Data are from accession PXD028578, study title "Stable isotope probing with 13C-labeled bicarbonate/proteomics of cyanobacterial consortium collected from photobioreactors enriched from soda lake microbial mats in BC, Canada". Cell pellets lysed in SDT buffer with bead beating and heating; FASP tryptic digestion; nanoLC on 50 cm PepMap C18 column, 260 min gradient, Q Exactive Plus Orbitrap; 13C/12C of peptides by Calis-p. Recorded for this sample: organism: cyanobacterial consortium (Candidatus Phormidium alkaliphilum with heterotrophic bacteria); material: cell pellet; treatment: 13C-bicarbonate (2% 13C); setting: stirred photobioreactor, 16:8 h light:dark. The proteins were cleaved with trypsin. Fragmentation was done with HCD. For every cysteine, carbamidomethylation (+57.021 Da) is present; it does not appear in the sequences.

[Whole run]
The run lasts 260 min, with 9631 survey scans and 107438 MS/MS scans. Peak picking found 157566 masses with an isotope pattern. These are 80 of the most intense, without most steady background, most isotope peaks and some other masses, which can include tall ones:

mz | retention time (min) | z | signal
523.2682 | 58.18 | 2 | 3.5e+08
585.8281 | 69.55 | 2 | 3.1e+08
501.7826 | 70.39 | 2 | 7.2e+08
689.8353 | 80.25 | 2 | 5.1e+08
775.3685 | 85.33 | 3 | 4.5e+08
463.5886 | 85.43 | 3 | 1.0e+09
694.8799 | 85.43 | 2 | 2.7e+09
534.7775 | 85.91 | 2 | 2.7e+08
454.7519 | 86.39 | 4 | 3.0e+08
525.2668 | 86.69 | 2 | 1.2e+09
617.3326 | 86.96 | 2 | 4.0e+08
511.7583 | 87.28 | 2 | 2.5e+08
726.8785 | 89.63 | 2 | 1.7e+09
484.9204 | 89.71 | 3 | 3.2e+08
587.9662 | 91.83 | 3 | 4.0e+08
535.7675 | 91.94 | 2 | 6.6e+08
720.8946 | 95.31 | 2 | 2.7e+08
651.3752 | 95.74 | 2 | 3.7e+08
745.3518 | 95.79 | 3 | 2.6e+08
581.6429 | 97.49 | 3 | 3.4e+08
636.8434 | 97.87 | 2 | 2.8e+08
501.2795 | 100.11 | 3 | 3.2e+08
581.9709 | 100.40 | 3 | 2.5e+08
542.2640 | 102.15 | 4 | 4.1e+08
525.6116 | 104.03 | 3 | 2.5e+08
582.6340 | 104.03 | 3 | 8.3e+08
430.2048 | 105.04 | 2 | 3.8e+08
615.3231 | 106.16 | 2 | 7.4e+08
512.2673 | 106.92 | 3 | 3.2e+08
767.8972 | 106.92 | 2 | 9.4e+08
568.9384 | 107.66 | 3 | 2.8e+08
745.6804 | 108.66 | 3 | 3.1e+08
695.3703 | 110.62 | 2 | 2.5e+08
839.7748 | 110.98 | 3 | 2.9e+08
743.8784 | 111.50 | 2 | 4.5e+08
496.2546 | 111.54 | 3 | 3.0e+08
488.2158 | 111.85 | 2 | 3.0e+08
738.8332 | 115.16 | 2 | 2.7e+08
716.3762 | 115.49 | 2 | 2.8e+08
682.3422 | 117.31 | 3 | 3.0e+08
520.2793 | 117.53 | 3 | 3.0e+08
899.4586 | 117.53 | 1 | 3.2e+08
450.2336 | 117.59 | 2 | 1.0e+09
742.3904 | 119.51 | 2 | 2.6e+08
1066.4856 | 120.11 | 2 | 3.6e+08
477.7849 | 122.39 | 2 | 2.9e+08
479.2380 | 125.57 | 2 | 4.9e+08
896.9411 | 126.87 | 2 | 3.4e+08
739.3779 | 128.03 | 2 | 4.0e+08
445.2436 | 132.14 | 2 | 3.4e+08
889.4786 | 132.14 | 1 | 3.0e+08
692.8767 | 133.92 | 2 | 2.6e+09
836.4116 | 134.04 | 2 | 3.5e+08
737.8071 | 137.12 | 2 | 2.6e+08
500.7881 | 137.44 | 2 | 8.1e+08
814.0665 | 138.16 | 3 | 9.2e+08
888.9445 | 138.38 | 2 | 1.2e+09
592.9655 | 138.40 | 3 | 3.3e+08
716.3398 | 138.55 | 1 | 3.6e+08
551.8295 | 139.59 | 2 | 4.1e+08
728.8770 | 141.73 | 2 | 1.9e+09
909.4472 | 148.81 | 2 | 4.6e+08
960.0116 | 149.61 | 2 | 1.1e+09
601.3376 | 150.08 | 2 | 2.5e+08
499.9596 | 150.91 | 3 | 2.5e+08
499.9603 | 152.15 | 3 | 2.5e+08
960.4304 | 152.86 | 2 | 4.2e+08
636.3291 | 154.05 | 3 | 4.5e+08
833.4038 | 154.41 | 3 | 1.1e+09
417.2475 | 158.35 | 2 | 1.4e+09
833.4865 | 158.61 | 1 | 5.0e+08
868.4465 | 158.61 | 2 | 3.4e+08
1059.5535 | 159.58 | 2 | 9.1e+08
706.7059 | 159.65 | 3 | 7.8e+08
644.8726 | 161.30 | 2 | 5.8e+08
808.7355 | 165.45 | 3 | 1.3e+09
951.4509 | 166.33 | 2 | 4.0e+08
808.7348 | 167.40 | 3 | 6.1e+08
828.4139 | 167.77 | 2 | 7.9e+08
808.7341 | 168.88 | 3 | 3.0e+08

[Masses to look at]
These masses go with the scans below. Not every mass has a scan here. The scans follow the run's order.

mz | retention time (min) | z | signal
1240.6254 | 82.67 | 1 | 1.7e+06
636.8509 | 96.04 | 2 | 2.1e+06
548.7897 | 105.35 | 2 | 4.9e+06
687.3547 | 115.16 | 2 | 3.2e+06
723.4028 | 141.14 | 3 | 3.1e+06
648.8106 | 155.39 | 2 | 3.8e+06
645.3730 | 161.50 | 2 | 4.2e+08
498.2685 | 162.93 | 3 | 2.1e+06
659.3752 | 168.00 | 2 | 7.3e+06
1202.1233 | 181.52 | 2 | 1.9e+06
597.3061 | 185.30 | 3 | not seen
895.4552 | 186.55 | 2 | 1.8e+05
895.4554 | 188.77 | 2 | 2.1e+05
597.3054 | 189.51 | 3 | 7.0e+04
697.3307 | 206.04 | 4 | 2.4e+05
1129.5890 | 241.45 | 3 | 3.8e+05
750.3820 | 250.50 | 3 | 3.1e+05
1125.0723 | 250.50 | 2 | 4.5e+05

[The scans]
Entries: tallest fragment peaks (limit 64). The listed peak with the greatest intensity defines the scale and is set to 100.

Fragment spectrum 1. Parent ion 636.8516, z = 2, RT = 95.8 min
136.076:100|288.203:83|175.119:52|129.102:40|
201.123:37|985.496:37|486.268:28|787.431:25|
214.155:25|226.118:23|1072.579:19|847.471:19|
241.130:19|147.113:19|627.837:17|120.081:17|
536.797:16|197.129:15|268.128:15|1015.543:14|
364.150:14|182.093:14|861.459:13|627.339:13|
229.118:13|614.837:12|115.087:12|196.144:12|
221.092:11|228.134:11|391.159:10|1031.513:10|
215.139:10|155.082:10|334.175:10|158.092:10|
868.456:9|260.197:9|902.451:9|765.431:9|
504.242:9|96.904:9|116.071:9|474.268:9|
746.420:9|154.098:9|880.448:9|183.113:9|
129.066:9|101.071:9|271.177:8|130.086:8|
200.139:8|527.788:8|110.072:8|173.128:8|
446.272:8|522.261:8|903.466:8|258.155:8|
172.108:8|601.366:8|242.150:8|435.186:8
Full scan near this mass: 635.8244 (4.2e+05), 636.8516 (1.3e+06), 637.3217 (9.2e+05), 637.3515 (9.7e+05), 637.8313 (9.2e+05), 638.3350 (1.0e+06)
Ranked matches:
1. TRLDGELAQ[+0.9840]LR | 99%
Ions assigned: 158.092 is y1-NH3+; 175.119 is y1+; 241.130 is b2-NH3+; 258.155 is b2+; 271.177 is y2-NH3+; 288.203 is y2+; 486.268 is b4+; 601.366 is y5+; 627.837 is precursor-H2O++; 787.431 is y7+; 902.451 is y8+; 985.496 is b9+; 1015.543 is y9+

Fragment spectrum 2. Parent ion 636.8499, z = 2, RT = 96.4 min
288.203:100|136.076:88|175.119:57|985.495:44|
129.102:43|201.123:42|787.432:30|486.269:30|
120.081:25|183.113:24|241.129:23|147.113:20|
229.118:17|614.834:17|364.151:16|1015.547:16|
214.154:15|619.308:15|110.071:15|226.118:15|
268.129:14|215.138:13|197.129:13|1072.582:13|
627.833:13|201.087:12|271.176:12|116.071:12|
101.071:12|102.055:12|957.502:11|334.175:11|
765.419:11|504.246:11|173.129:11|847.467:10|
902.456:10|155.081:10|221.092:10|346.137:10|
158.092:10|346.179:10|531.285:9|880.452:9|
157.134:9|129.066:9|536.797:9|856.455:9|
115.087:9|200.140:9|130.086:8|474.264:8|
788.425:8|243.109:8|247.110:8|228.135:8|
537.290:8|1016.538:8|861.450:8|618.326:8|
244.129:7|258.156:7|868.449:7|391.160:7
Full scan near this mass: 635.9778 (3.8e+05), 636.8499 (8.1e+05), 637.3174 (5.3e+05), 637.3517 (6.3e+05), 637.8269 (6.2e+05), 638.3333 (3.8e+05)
Same precursor as scan 1. The peaks in common include that scan's b2+, b4+, b9+, y1+, y2+, y7+, y8+ and y9+.
Ranked matches:
1. TRLDGELAQ[+0.9840]LR | 99%
Ions assigned: 102.055 is Imm-E; 158.092 is y1-NH3+; 175.119 is y1+; 241.129 is b2-NH3+; 258.156 is b2+; 271.176 is y2-NH3+; 288.203 is y2+; 486.269 is b4+; 787.432 is y7+; 856.455 is b8+; 902.456 is y8+; 957.502 is a9+; 985.495 is b9+; 1015.547 is y9+

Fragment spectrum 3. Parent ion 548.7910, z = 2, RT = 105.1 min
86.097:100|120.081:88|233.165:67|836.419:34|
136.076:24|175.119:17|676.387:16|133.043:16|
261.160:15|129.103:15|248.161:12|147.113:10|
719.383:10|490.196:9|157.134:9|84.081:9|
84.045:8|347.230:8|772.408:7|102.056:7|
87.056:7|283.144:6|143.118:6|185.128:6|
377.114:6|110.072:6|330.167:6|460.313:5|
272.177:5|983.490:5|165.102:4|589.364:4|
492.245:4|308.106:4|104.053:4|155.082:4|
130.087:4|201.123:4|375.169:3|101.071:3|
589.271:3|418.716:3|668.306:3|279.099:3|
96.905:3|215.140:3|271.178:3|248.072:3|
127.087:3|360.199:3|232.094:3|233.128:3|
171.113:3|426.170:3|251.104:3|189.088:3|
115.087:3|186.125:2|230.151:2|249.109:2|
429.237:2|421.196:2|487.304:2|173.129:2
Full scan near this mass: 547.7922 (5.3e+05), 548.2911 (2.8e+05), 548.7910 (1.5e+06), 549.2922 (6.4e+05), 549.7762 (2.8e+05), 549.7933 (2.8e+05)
Ranked matches:
1. LFCSELVTK | 99%
Ions assigned: 84.045 is Imm-E-H2O; 84.081 is Imm-K-NH3; 86.097 is Imm-L/I; 102.056 is Imm-E; 120.081 is Imm-F; 129.103 is y1-H2O+; 130.087 is y1-NH3+; 133.043 is Imm-C(cam); 147.113 is y1+; 173.129 is int VT-CO; 201.123 is int VT; 230.151 is y2-H2O+; 233.165 is a2+; 248.072 is int CS; 248.161 is y2+; 261.160 is b2+; 308.106 is int FC; 330.167 is int SEL; 347.230 is y3+; 377.114 is int CSE; 418.716 is y7++; 421.196 is b3+; 429.237 is int SELV; 460.313 is y4+; 490.196 is int CSEL; 492.245 is y8++; 676.387 is y6+; 836.419 is y7+; 983.490 is y8+

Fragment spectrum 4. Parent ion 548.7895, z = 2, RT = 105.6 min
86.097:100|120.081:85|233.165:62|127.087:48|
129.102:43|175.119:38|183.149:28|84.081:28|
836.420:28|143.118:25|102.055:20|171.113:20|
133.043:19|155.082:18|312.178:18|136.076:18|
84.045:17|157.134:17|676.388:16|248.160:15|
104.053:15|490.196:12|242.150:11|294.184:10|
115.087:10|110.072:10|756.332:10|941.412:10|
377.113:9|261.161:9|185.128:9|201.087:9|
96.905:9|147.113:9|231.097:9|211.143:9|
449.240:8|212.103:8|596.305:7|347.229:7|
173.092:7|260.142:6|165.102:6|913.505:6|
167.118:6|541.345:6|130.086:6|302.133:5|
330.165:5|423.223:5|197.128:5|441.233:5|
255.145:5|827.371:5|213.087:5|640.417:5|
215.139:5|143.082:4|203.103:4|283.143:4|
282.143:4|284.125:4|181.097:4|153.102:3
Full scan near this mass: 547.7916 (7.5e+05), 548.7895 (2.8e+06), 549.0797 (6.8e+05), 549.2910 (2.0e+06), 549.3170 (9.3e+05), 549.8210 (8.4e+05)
The same precursor as scan 3. Recurring here: that scan's b2+, y1+, y2+, y3+, y6+ and y7+.
Ranked matches:
1. LFCSELVTK | 99%
Ions assigned: 84.045 is Imm-E-H2O; 84.081 is Imm-K-NH3; 86.097 is Imm-L/I; 102.055 is Imm-E; 120.081 is Imm-F; 129.102 is y1-H2O+; 130.086 is y1-NH3+; 133.043 is Imm-C(cam); 147.113 is y1+; 233.165 is a2+; 248.160 is y2+; 261.161 is b2+; 330.165 is int SEL; 347.229 is y3+; 377.113 is int CSE; 490.196 is int CSEL; 676.388 is y6+; 836.420 is y7+

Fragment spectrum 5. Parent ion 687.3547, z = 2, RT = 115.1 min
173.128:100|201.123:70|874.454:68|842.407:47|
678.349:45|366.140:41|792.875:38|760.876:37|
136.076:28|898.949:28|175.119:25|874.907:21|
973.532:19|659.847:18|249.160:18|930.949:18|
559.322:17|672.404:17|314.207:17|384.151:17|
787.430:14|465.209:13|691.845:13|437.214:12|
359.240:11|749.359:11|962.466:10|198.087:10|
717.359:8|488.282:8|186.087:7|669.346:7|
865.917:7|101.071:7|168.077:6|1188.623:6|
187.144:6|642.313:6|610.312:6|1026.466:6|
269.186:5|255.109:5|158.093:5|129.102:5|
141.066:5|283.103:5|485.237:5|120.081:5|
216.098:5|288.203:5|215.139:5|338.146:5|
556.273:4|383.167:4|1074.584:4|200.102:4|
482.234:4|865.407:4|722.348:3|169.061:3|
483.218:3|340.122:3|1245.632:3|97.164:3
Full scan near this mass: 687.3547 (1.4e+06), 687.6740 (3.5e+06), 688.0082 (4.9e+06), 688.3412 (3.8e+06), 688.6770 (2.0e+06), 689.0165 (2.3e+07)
Ranked matches:
1. QGGGTVSDIAEAIR | 99%
Ions assigned: 101.071 is a1+; 158.093 is a2+; 168.077 is b2-H2O+; 169.061 is b2-NH3+; 175.119 is y1+; 186.087 is b2+; 198.087 is int GGT-H2O; 216.098 is int GGT; 283.103 is b4-NH3+; 288.203 is y2+; 359.240 is y3+; 383.167 is b5-H2O+; 384.151 is b5-NH3+; 482.234 is b6-H2O+; 483.218 is b6-NH3+; 488.282 is y4+; 559.322 is y5+; 672.404 is y6+; 678.349 is precursor-H2O++; 787.430 is y7+; 973.532 is y9+; 1074.584 is y10+; 1188.623 is y12+; 1245.632 is y13+

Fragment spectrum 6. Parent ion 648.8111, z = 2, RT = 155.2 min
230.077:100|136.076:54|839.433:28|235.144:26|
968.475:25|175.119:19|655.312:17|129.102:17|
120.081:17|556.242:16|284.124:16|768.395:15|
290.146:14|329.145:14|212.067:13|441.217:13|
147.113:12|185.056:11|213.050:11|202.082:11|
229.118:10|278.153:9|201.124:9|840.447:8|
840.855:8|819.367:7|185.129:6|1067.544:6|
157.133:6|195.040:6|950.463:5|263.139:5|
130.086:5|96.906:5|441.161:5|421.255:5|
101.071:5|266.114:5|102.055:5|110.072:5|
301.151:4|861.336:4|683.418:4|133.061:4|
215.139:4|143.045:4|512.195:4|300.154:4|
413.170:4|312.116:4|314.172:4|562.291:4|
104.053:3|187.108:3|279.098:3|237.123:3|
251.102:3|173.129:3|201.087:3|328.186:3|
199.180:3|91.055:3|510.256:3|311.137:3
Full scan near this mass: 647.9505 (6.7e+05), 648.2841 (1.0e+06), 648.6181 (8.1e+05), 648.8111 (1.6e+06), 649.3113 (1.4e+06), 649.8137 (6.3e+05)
Ranked matches:
1. DNVEALVDYMK | 99%
Ions assigned: 102.055 is Imm-E; 104.053 is Imm-M; 129.102 is y1-H2O+; 130.086 is y1-NH3+; 136.076 is Imm-Y; 147.113 is y1+; 157.133 is int AL-CO; 185.129 is int AL; 201.087 is int EA; 201.124 is int VE-CO; 202.082 is a2+; 212.067 is b2-H2O+; 213.050 is b2-NH3+; 229.118 is int VE; 230.077 is b2+; 251.102 is int DY-CO; 278.153 is y2+; 279.098 is int DY; 300.154 is int VEA; 301.151 is a3+; 311.137 is b3-H2O+; 312.116 is b3-NH3+; 314.172 is int EAL; 328.186 is int LVD; 329.145 is b3+; 441.161 is b4-NH3+; 441.217 is y3+; 512.195 is b5-NH3+; 556.242 is y4+; 655.312 is y5+; 768.395 is y6+; 839.433 is y7+; 950.463 is y8-H2O+; 968.475 is y8+; 1067.544 is y9+

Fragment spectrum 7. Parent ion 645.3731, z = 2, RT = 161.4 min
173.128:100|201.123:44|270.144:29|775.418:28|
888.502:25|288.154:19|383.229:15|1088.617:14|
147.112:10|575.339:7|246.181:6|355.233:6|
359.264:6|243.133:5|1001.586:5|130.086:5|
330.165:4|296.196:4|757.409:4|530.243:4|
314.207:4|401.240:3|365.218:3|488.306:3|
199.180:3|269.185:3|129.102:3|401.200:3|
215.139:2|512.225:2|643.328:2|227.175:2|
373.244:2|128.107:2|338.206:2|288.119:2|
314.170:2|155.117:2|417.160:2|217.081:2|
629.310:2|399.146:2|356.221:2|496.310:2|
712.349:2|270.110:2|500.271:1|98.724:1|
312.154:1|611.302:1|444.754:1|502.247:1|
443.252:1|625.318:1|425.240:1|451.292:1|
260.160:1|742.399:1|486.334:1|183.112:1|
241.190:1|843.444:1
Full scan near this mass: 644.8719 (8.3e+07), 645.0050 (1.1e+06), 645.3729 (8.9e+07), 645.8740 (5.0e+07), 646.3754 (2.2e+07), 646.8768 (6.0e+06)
Ranked matches: none found
A peptide near this m/z would explain some peaks: SLSLLEASELVK, 2+, precursor 644.87. Ions: 147.112 is y1+; 201.123 is b2+; 246.181 is y2+; 288.154 is b3+; 359.264 is y3+; 401.240 is b4+; 488.306 is y4+; 575.339 is y5+; 775.418 is y7+; 888.502 is y8+; 1001.586 is y9+; 1088.617 is y10+

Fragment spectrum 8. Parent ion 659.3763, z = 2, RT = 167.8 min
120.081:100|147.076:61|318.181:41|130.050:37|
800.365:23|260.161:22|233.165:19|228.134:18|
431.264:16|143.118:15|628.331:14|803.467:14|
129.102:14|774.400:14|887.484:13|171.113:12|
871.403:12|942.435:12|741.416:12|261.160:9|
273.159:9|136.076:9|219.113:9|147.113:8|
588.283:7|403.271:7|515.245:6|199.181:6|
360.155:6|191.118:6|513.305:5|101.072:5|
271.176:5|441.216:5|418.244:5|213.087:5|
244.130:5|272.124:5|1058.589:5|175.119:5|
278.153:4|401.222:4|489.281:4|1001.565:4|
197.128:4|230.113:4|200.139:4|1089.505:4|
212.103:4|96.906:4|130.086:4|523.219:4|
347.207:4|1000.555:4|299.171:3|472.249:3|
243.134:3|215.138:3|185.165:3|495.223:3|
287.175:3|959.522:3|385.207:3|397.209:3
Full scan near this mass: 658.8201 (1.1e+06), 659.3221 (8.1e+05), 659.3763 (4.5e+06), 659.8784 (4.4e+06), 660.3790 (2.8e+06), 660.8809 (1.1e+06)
Ranked matches:
1. GLFLIDKDGVIQ | 99%
Ions assigned: 101.072 is Imm-Q; 120.081 is Imm-F; 130.050 is y1-NH3+; 143.118 is a2+; 147.076 is y1+; 171.113 is b2+; 233.165 is int LF-CO; 243.134 is y2-NH3+; 244.130 is int DK; 260.161 is y2+; 261.160 is int LF; 272.124 is int DGV; 318.181 is b3+; 385.207 is int DGVI; 403.271 is a4+; 431.264 is b4+; 774.400 is y7+; 887.484 is y8+; 959.522 is b9+; 1058.589 is b10+

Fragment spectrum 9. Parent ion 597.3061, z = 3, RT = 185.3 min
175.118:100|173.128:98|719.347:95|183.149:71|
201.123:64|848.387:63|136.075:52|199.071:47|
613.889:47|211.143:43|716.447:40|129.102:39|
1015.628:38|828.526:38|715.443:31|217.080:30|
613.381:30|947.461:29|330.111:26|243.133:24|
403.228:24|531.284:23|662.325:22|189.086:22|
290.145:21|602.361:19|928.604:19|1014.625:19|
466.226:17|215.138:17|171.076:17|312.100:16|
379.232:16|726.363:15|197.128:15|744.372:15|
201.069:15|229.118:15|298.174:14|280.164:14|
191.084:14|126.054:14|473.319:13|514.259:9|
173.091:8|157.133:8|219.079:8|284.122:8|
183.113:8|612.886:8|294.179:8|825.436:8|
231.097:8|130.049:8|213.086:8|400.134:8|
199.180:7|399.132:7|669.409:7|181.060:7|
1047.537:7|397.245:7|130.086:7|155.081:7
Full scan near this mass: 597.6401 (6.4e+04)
Ranked matches:
1. SLATELEVVEGMQIDR | 99%
Ions assigned: 173.128 is a2+; 175.118 is y1+; 183.113 is b2-H2O+; 201.123 is b2+; 290.145 is y2+; 403.228 is y3+; 514.259 is y4-NH3+; 531.284 is y4+; 662.325 is y5+; 719.347 is y6+; 726.363 is b7-H2O+; 744.372 is b7+; 825.436 is b8-H2O+; 848.387 is y7+; 947.461 is y8+
Further peaks fit a co-eluting peptide: ESMSEPLSVIIEAVKR, 3+, precursor 596.66. Ions: 217.080 is b2+; 473.319 is y4+; 602.361 is y5+; 715.443 is y6+; 828.526 is y7+; 1014.625 is y9+

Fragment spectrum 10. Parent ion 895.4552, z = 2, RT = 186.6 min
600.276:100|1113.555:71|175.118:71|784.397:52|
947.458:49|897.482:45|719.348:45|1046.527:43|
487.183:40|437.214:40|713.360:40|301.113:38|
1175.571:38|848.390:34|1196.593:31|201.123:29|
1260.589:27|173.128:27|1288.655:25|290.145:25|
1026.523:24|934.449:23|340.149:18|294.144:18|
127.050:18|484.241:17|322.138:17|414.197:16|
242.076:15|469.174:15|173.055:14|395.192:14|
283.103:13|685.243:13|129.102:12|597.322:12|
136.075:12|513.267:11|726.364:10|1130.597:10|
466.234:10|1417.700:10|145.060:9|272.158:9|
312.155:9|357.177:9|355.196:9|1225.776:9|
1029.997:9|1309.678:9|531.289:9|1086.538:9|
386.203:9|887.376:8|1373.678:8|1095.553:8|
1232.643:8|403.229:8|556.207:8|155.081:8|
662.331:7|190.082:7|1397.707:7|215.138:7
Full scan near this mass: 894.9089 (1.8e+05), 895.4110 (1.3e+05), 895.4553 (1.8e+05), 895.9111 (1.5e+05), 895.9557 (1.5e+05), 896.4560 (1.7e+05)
Same neutral mass as scan 9, in a different charge state. Shared peaks include scan 9's y1+, y2+, y3+, y4+, y5+, y6+, y7+ and y8+.
Ranked matches:
1. SLATELEVVEGMQIDR | 99%
Ions assigned: 173.128 is a2+; 175.118 is y1+; 201.123 is b2+; 272.158 is b3+; 290.145 is y2+; 355.196 is b4-H2O+; 357.177 is int QID; 386.203 is y3-NH3+; 403.229 is y3+; 484.241 is b5-H2O+; 531.289 is y4+; 597.322 is b6-H2O+; 662.331 is y5+; 719.348 is y6+; 726.364 is b7-H2O+; 848.390 is y7+; 947.458 is y8+; 1046.527 is y9+; 1175.571 is y10+; 1288.655 is y11+; 1417.700 is y12+

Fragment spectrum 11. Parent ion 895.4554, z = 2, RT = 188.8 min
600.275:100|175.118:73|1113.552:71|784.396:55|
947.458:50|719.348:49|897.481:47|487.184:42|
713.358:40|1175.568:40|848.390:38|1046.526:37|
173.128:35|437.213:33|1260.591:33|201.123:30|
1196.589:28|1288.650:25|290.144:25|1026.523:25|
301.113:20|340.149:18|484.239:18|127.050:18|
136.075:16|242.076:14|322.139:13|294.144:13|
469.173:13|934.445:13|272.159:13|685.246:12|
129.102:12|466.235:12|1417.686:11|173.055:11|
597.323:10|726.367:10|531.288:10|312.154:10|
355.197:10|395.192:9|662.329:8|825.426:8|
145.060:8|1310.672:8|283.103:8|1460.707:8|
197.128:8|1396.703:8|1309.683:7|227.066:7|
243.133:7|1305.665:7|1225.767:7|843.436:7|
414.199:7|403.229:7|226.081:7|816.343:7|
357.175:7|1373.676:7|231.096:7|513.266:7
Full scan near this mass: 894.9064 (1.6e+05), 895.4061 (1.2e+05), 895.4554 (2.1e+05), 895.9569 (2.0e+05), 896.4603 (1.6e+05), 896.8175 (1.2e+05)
Same neutral mass as scan 9, at another charge, but 3 min later. Recurring here: that scan's y1+, y2+, y3+, y4+, y5+, y6+, y7+ and y8+.
Ranked matches:
1. SLATELEVVEGMQIDR | 99%
Ions assigned: 173.128 is a2+; 175.118 is y1+; 201.123 is b2+; 272.159 is b3+; 290.144 is y2+; 355.197 is b4-H2O+; 357.175 is int QID; 403.229 is y3+; 484.239 is b5-H2O+; 531.288 is y4+; 597.323 is b6-H2O+; 662.329 is y5+; 719.348 is y6+; 726.367 is b7-H2O+; 825.426 is b8-H2O+; 843.436 is b8+; 848.390 is y7+; 947.458 is y8+; 1046.526 is y9+; 1175.568 is y10+; 1288.650 is y11+; 1417.686 is y12+

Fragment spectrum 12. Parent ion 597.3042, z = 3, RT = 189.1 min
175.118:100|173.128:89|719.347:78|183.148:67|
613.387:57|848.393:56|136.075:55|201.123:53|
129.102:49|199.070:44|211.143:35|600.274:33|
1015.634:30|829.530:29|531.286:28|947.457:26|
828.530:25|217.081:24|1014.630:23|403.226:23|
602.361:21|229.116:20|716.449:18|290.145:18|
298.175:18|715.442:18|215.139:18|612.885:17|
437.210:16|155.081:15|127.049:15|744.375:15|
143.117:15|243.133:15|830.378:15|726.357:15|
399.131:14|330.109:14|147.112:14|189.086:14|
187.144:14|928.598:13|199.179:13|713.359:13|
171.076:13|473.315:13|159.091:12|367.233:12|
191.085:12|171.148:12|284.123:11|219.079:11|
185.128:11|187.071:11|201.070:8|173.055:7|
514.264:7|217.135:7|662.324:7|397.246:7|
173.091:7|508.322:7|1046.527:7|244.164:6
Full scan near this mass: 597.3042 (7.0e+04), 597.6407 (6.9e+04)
Same neutral mass as scan 10, at another charge, but 3 min later. Shared peaks include that scan's y2+, y3+, y4+, y5+, y6+, y7+, y8+ and y9+.
Ranked matches:
1. SLATELEVVEGMQIDR | 99%
Ions assigned: 173.128 is a2+; 175.118 is y1+; 201.123 is b2+; 244.164 is a3+; 290.145 is y2+; 403.226 is y3+; 514.264 is y4-NH3+; 531.286 is y4+; 662.324 is y5+; 719.347 is y6+; 726.357 is b7-H2O+; 744.375 is b7+; 830.378 is y7-H2O+; 848.393 is y7+; 947.457 is y8+; 1046.527 is y9+

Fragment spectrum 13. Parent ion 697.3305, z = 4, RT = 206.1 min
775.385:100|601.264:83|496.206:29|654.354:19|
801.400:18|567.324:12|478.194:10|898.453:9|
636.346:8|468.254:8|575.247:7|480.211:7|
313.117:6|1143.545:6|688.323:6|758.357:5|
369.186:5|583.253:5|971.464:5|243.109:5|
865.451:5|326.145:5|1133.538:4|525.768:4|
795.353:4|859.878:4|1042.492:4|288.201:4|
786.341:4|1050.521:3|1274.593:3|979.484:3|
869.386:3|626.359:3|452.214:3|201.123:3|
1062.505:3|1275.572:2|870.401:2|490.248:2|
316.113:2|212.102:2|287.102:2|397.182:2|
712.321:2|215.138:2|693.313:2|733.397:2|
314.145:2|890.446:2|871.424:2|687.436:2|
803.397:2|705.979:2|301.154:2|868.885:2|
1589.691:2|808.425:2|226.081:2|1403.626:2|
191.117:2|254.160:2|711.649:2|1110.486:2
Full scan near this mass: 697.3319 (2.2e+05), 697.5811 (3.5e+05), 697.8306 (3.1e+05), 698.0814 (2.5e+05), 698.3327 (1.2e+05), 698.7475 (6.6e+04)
Ranked matches: unknown

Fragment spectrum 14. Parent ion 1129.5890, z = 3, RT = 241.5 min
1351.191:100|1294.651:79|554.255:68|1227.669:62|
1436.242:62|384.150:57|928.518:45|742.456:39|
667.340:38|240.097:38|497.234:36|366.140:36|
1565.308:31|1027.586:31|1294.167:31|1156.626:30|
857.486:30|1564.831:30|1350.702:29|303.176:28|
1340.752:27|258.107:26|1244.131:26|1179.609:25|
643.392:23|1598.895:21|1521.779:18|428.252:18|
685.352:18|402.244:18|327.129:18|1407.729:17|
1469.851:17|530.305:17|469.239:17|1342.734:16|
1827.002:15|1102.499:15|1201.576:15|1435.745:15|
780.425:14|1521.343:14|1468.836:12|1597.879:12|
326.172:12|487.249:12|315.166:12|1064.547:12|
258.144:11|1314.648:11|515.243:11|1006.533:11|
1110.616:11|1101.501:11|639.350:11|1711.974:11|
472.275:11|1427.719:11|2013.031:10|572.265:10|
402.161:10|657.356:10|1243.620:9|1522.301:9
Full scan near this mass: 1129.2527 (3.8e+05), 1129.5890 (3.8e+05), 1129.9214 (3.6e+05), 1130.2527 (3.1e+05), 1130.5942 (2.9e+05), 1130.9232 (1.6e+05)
Ranked matches:
1. EQSGLGIITEVMDADDIEKIAEVADVLQVGAR picked at isotope +2 | 90%
Ions assigned: 240.097 is b2-H2O+; 258.107 is b2+; 258.144 is int EK; 303.176 is y3+; 315.166 is int SGLG; 327.129 is b3-H2O+; 384.150 is b4-H2O+; 402.161 is b4+; 402.244 is y4+; 487.249 is a5+; 497.234 is b5-H2O+; 515.243 is b5+; 530.305 is y5+; 554.255 is b6-H2O+; 572.265 is b6+; 643.392 is y6+; 657.356 is a7+; 667.340 is b7-H2O+; 685.352 is b7+; 742.456 is y7+; 780.425 is b8-H2O+; 857.486 is y8+; 928.518 is y9+; 1006.533 is y19++; 1027.586 is y10+; 1156.626 is y11+; 1227.669 is y12+; 1243.620 is y23++; 1244.131 is y23++ iso1; 1340.752 is y13+; 1350.702 is y25++; 1435.745 is y27++; 1436.242 is y27++ iso1; 1468.836 is y14+; 1469.851 is y14+ iso1; 1597.879 is y15+; 1598.895 is y15+ iso1

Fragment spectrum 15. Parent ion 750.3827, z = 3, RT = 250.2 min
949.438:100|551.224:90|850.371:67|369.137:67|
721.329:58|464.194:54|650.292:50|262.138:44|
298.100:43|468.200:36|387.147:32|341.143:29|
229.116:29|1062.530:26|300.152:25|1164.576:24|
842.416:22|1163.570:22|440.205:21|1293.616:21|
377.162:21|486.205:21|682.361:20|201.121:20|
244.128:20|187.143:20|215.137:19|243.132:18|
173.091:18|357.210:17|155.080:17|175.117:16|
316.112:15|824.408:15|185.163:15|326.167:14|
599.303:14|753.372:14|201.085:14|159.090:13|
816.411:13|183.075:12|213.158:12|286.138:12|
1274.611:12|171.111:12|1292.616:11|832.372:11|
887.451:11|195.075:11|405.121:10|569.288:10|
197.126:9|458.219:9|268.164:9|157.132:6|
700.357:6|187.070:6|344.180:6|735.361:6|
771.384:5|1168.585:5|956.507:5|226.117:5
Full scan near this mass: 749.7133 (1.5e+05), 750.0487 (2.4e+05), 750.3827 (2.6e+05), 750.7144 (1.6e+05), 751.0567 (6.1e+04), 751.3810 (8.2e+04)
Ranked matches:
1. EADAVLTAALETIVEAVSSDDK picked at isotope +2 | 99%
Ions assigned: 171.111 is int AV; 173.091 is a2+; 183.075 is b2-H2O+; 185.163 is int VL-CO; 187.070 is int AD; 187.143 is int LT-CO; 197.126 is int LT-H2O; 201.085 is b2+; 201.121 is int VE-CO; 213.158 is int VL; 215.137 is int LT; 229.116 is int VE; 243.132 is int LE; 244.128 is y2-H2O+; 262.138 is y2+; 286.138 is int DAV; 298.100 is b3-H2O+; 300.152 is int VEA; 316.112 is b3+; 326.167 is int LET-H2O; 344.180 is int LET; 357.210 is int LTAA; 369.137 is b4-H2O+; 377.162 is y3+; 387.147 is b4+; 405.121 is int SSDD; 464.194 is y4+; 468.200 is b5-H2O+; 551.224 is y5+; 599.303 is b6+; 650.292 is y6+; 721.329 is y7+; 753.372 is b8-H2O+; 771.384 is b8+; 824.408 is b9-H2O+; 842.416 is b9+; 850.371 is y8+; 949.438 is y9+; 1062.530 is y10+; 1163.570 is y11+; 1164.576 is y11+ iso1; 1274.611 is y12-H2O+; 1292.616 is y12+; 1293.616 is y12+ iso1

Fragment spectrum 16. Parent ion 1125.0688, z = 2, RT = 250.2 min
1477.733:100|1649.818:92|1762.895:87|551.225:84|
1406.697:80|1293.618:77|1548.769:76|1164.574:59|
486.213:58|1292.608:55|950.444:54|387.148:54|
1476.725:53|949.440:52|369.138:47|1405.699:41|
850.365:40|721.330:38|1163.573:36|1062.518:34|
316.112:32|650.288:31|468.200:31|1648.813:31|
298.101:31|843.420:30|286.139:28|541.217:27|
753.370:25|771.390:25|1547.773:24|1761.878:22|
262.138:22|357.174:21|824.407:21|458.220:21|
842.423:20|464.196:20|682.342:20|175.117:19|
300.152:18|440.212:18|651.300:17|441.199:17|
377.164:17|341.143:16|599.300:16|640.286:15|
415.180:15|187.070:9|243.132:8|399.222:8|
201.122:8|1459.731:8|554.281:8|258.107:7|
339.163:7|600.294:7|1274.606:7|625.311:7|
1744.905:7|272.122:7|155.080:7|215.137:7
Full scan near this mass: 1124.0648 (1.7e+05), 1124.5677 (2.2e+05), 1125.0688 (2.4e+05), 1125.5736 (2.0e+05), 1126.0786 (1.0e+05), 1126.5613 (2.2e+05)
Ranked matches:
1. EADAVLTAALETIVEAVSSDDK picked at isotope +2 | 99%
Ions assigned: 187.070 is int AD; 215.137 is int LT; 243.132 is int LE; 258.107 is int ADA; 262.138 is y2+; 286.139 is int DAV; 298.101 is b3-H2O+; 300.152 is int VEA; 316.112 is b3+; 357.174 is int ADAV; 369.138 is b4-H2O+; 377.164 is y3+; 387.148 is b4+; 399.222 is int DAVL; 458.220 is a5+; 464.196 is y4+; 468.200 is b5-H2O+; 486.213 is b5+; 551.225 is y5+; 599.300 is b6+; 650.288 is y6+; 682.342 is b7-H2O+; 721.330 is y7+; 753.370 is b8-H2O+; 771.390 is b8+; 824.407 is b9-H2O+; 842.423 is b9+; 843.420 is b9+ iso1; 850.365 is y8+; 949.440 is y9+; 950.444 is y9+ iso1; 1062.518 is y10+; 1163.573 is y11+; 1164.574 is y11+ iso1; 1274.606 is y12-H2O+; 1292.608 is y12+; 1293.618 is y12+ iso1; 1405.699 is y13+; 1406.697 is y13+ iso1; 1476.725 is y14+; 1477.733 is y14+ iso1; 1547.773 is y15+; 1548.769 is y15+ iso1; 1648.813 is y16+; 1649.818 is y16+ iso1; 1761.878 is y17+; 1762.895 is y17+ iso1

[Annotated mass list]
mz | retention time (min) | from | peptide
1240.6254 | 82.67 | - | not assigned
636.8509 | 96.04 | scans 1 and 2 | TRLDGELAQ[+0.9840]LR
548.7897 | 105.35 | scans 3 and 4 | LFCSELVTK
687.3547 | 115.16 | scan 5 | QGGGTVSDIAEAIR
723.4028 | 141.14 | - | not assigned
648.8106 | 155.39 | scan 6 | DNVEALVDYMK
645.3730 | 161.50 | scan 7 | not assigned
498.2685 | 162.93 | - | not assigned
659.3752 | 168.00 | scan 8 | GLFLIDKDGVIQ
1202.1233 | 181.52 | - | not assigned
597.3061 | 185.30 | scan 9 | SLATELEVVEGMQIDR
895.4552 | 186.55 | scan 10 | SLATELEVVEGMQIDR
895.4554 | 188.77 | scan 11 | SLATELEVVEGMQIDR
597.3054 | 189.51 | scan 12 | SLATELEVVEGMQIDR
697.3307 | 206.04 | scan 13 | not assigned
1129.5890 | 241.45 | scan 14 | EQSGLGIITEVMDADDIEKIAEVADVLQVGAR picked at isotope +2
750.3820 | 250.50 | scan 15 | EADAVLTAALETIVEAVSSDDK picked at isotope +2
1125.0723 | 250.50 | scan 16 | EADAVLTAALETIVEAVSSDDK picked at isotope +2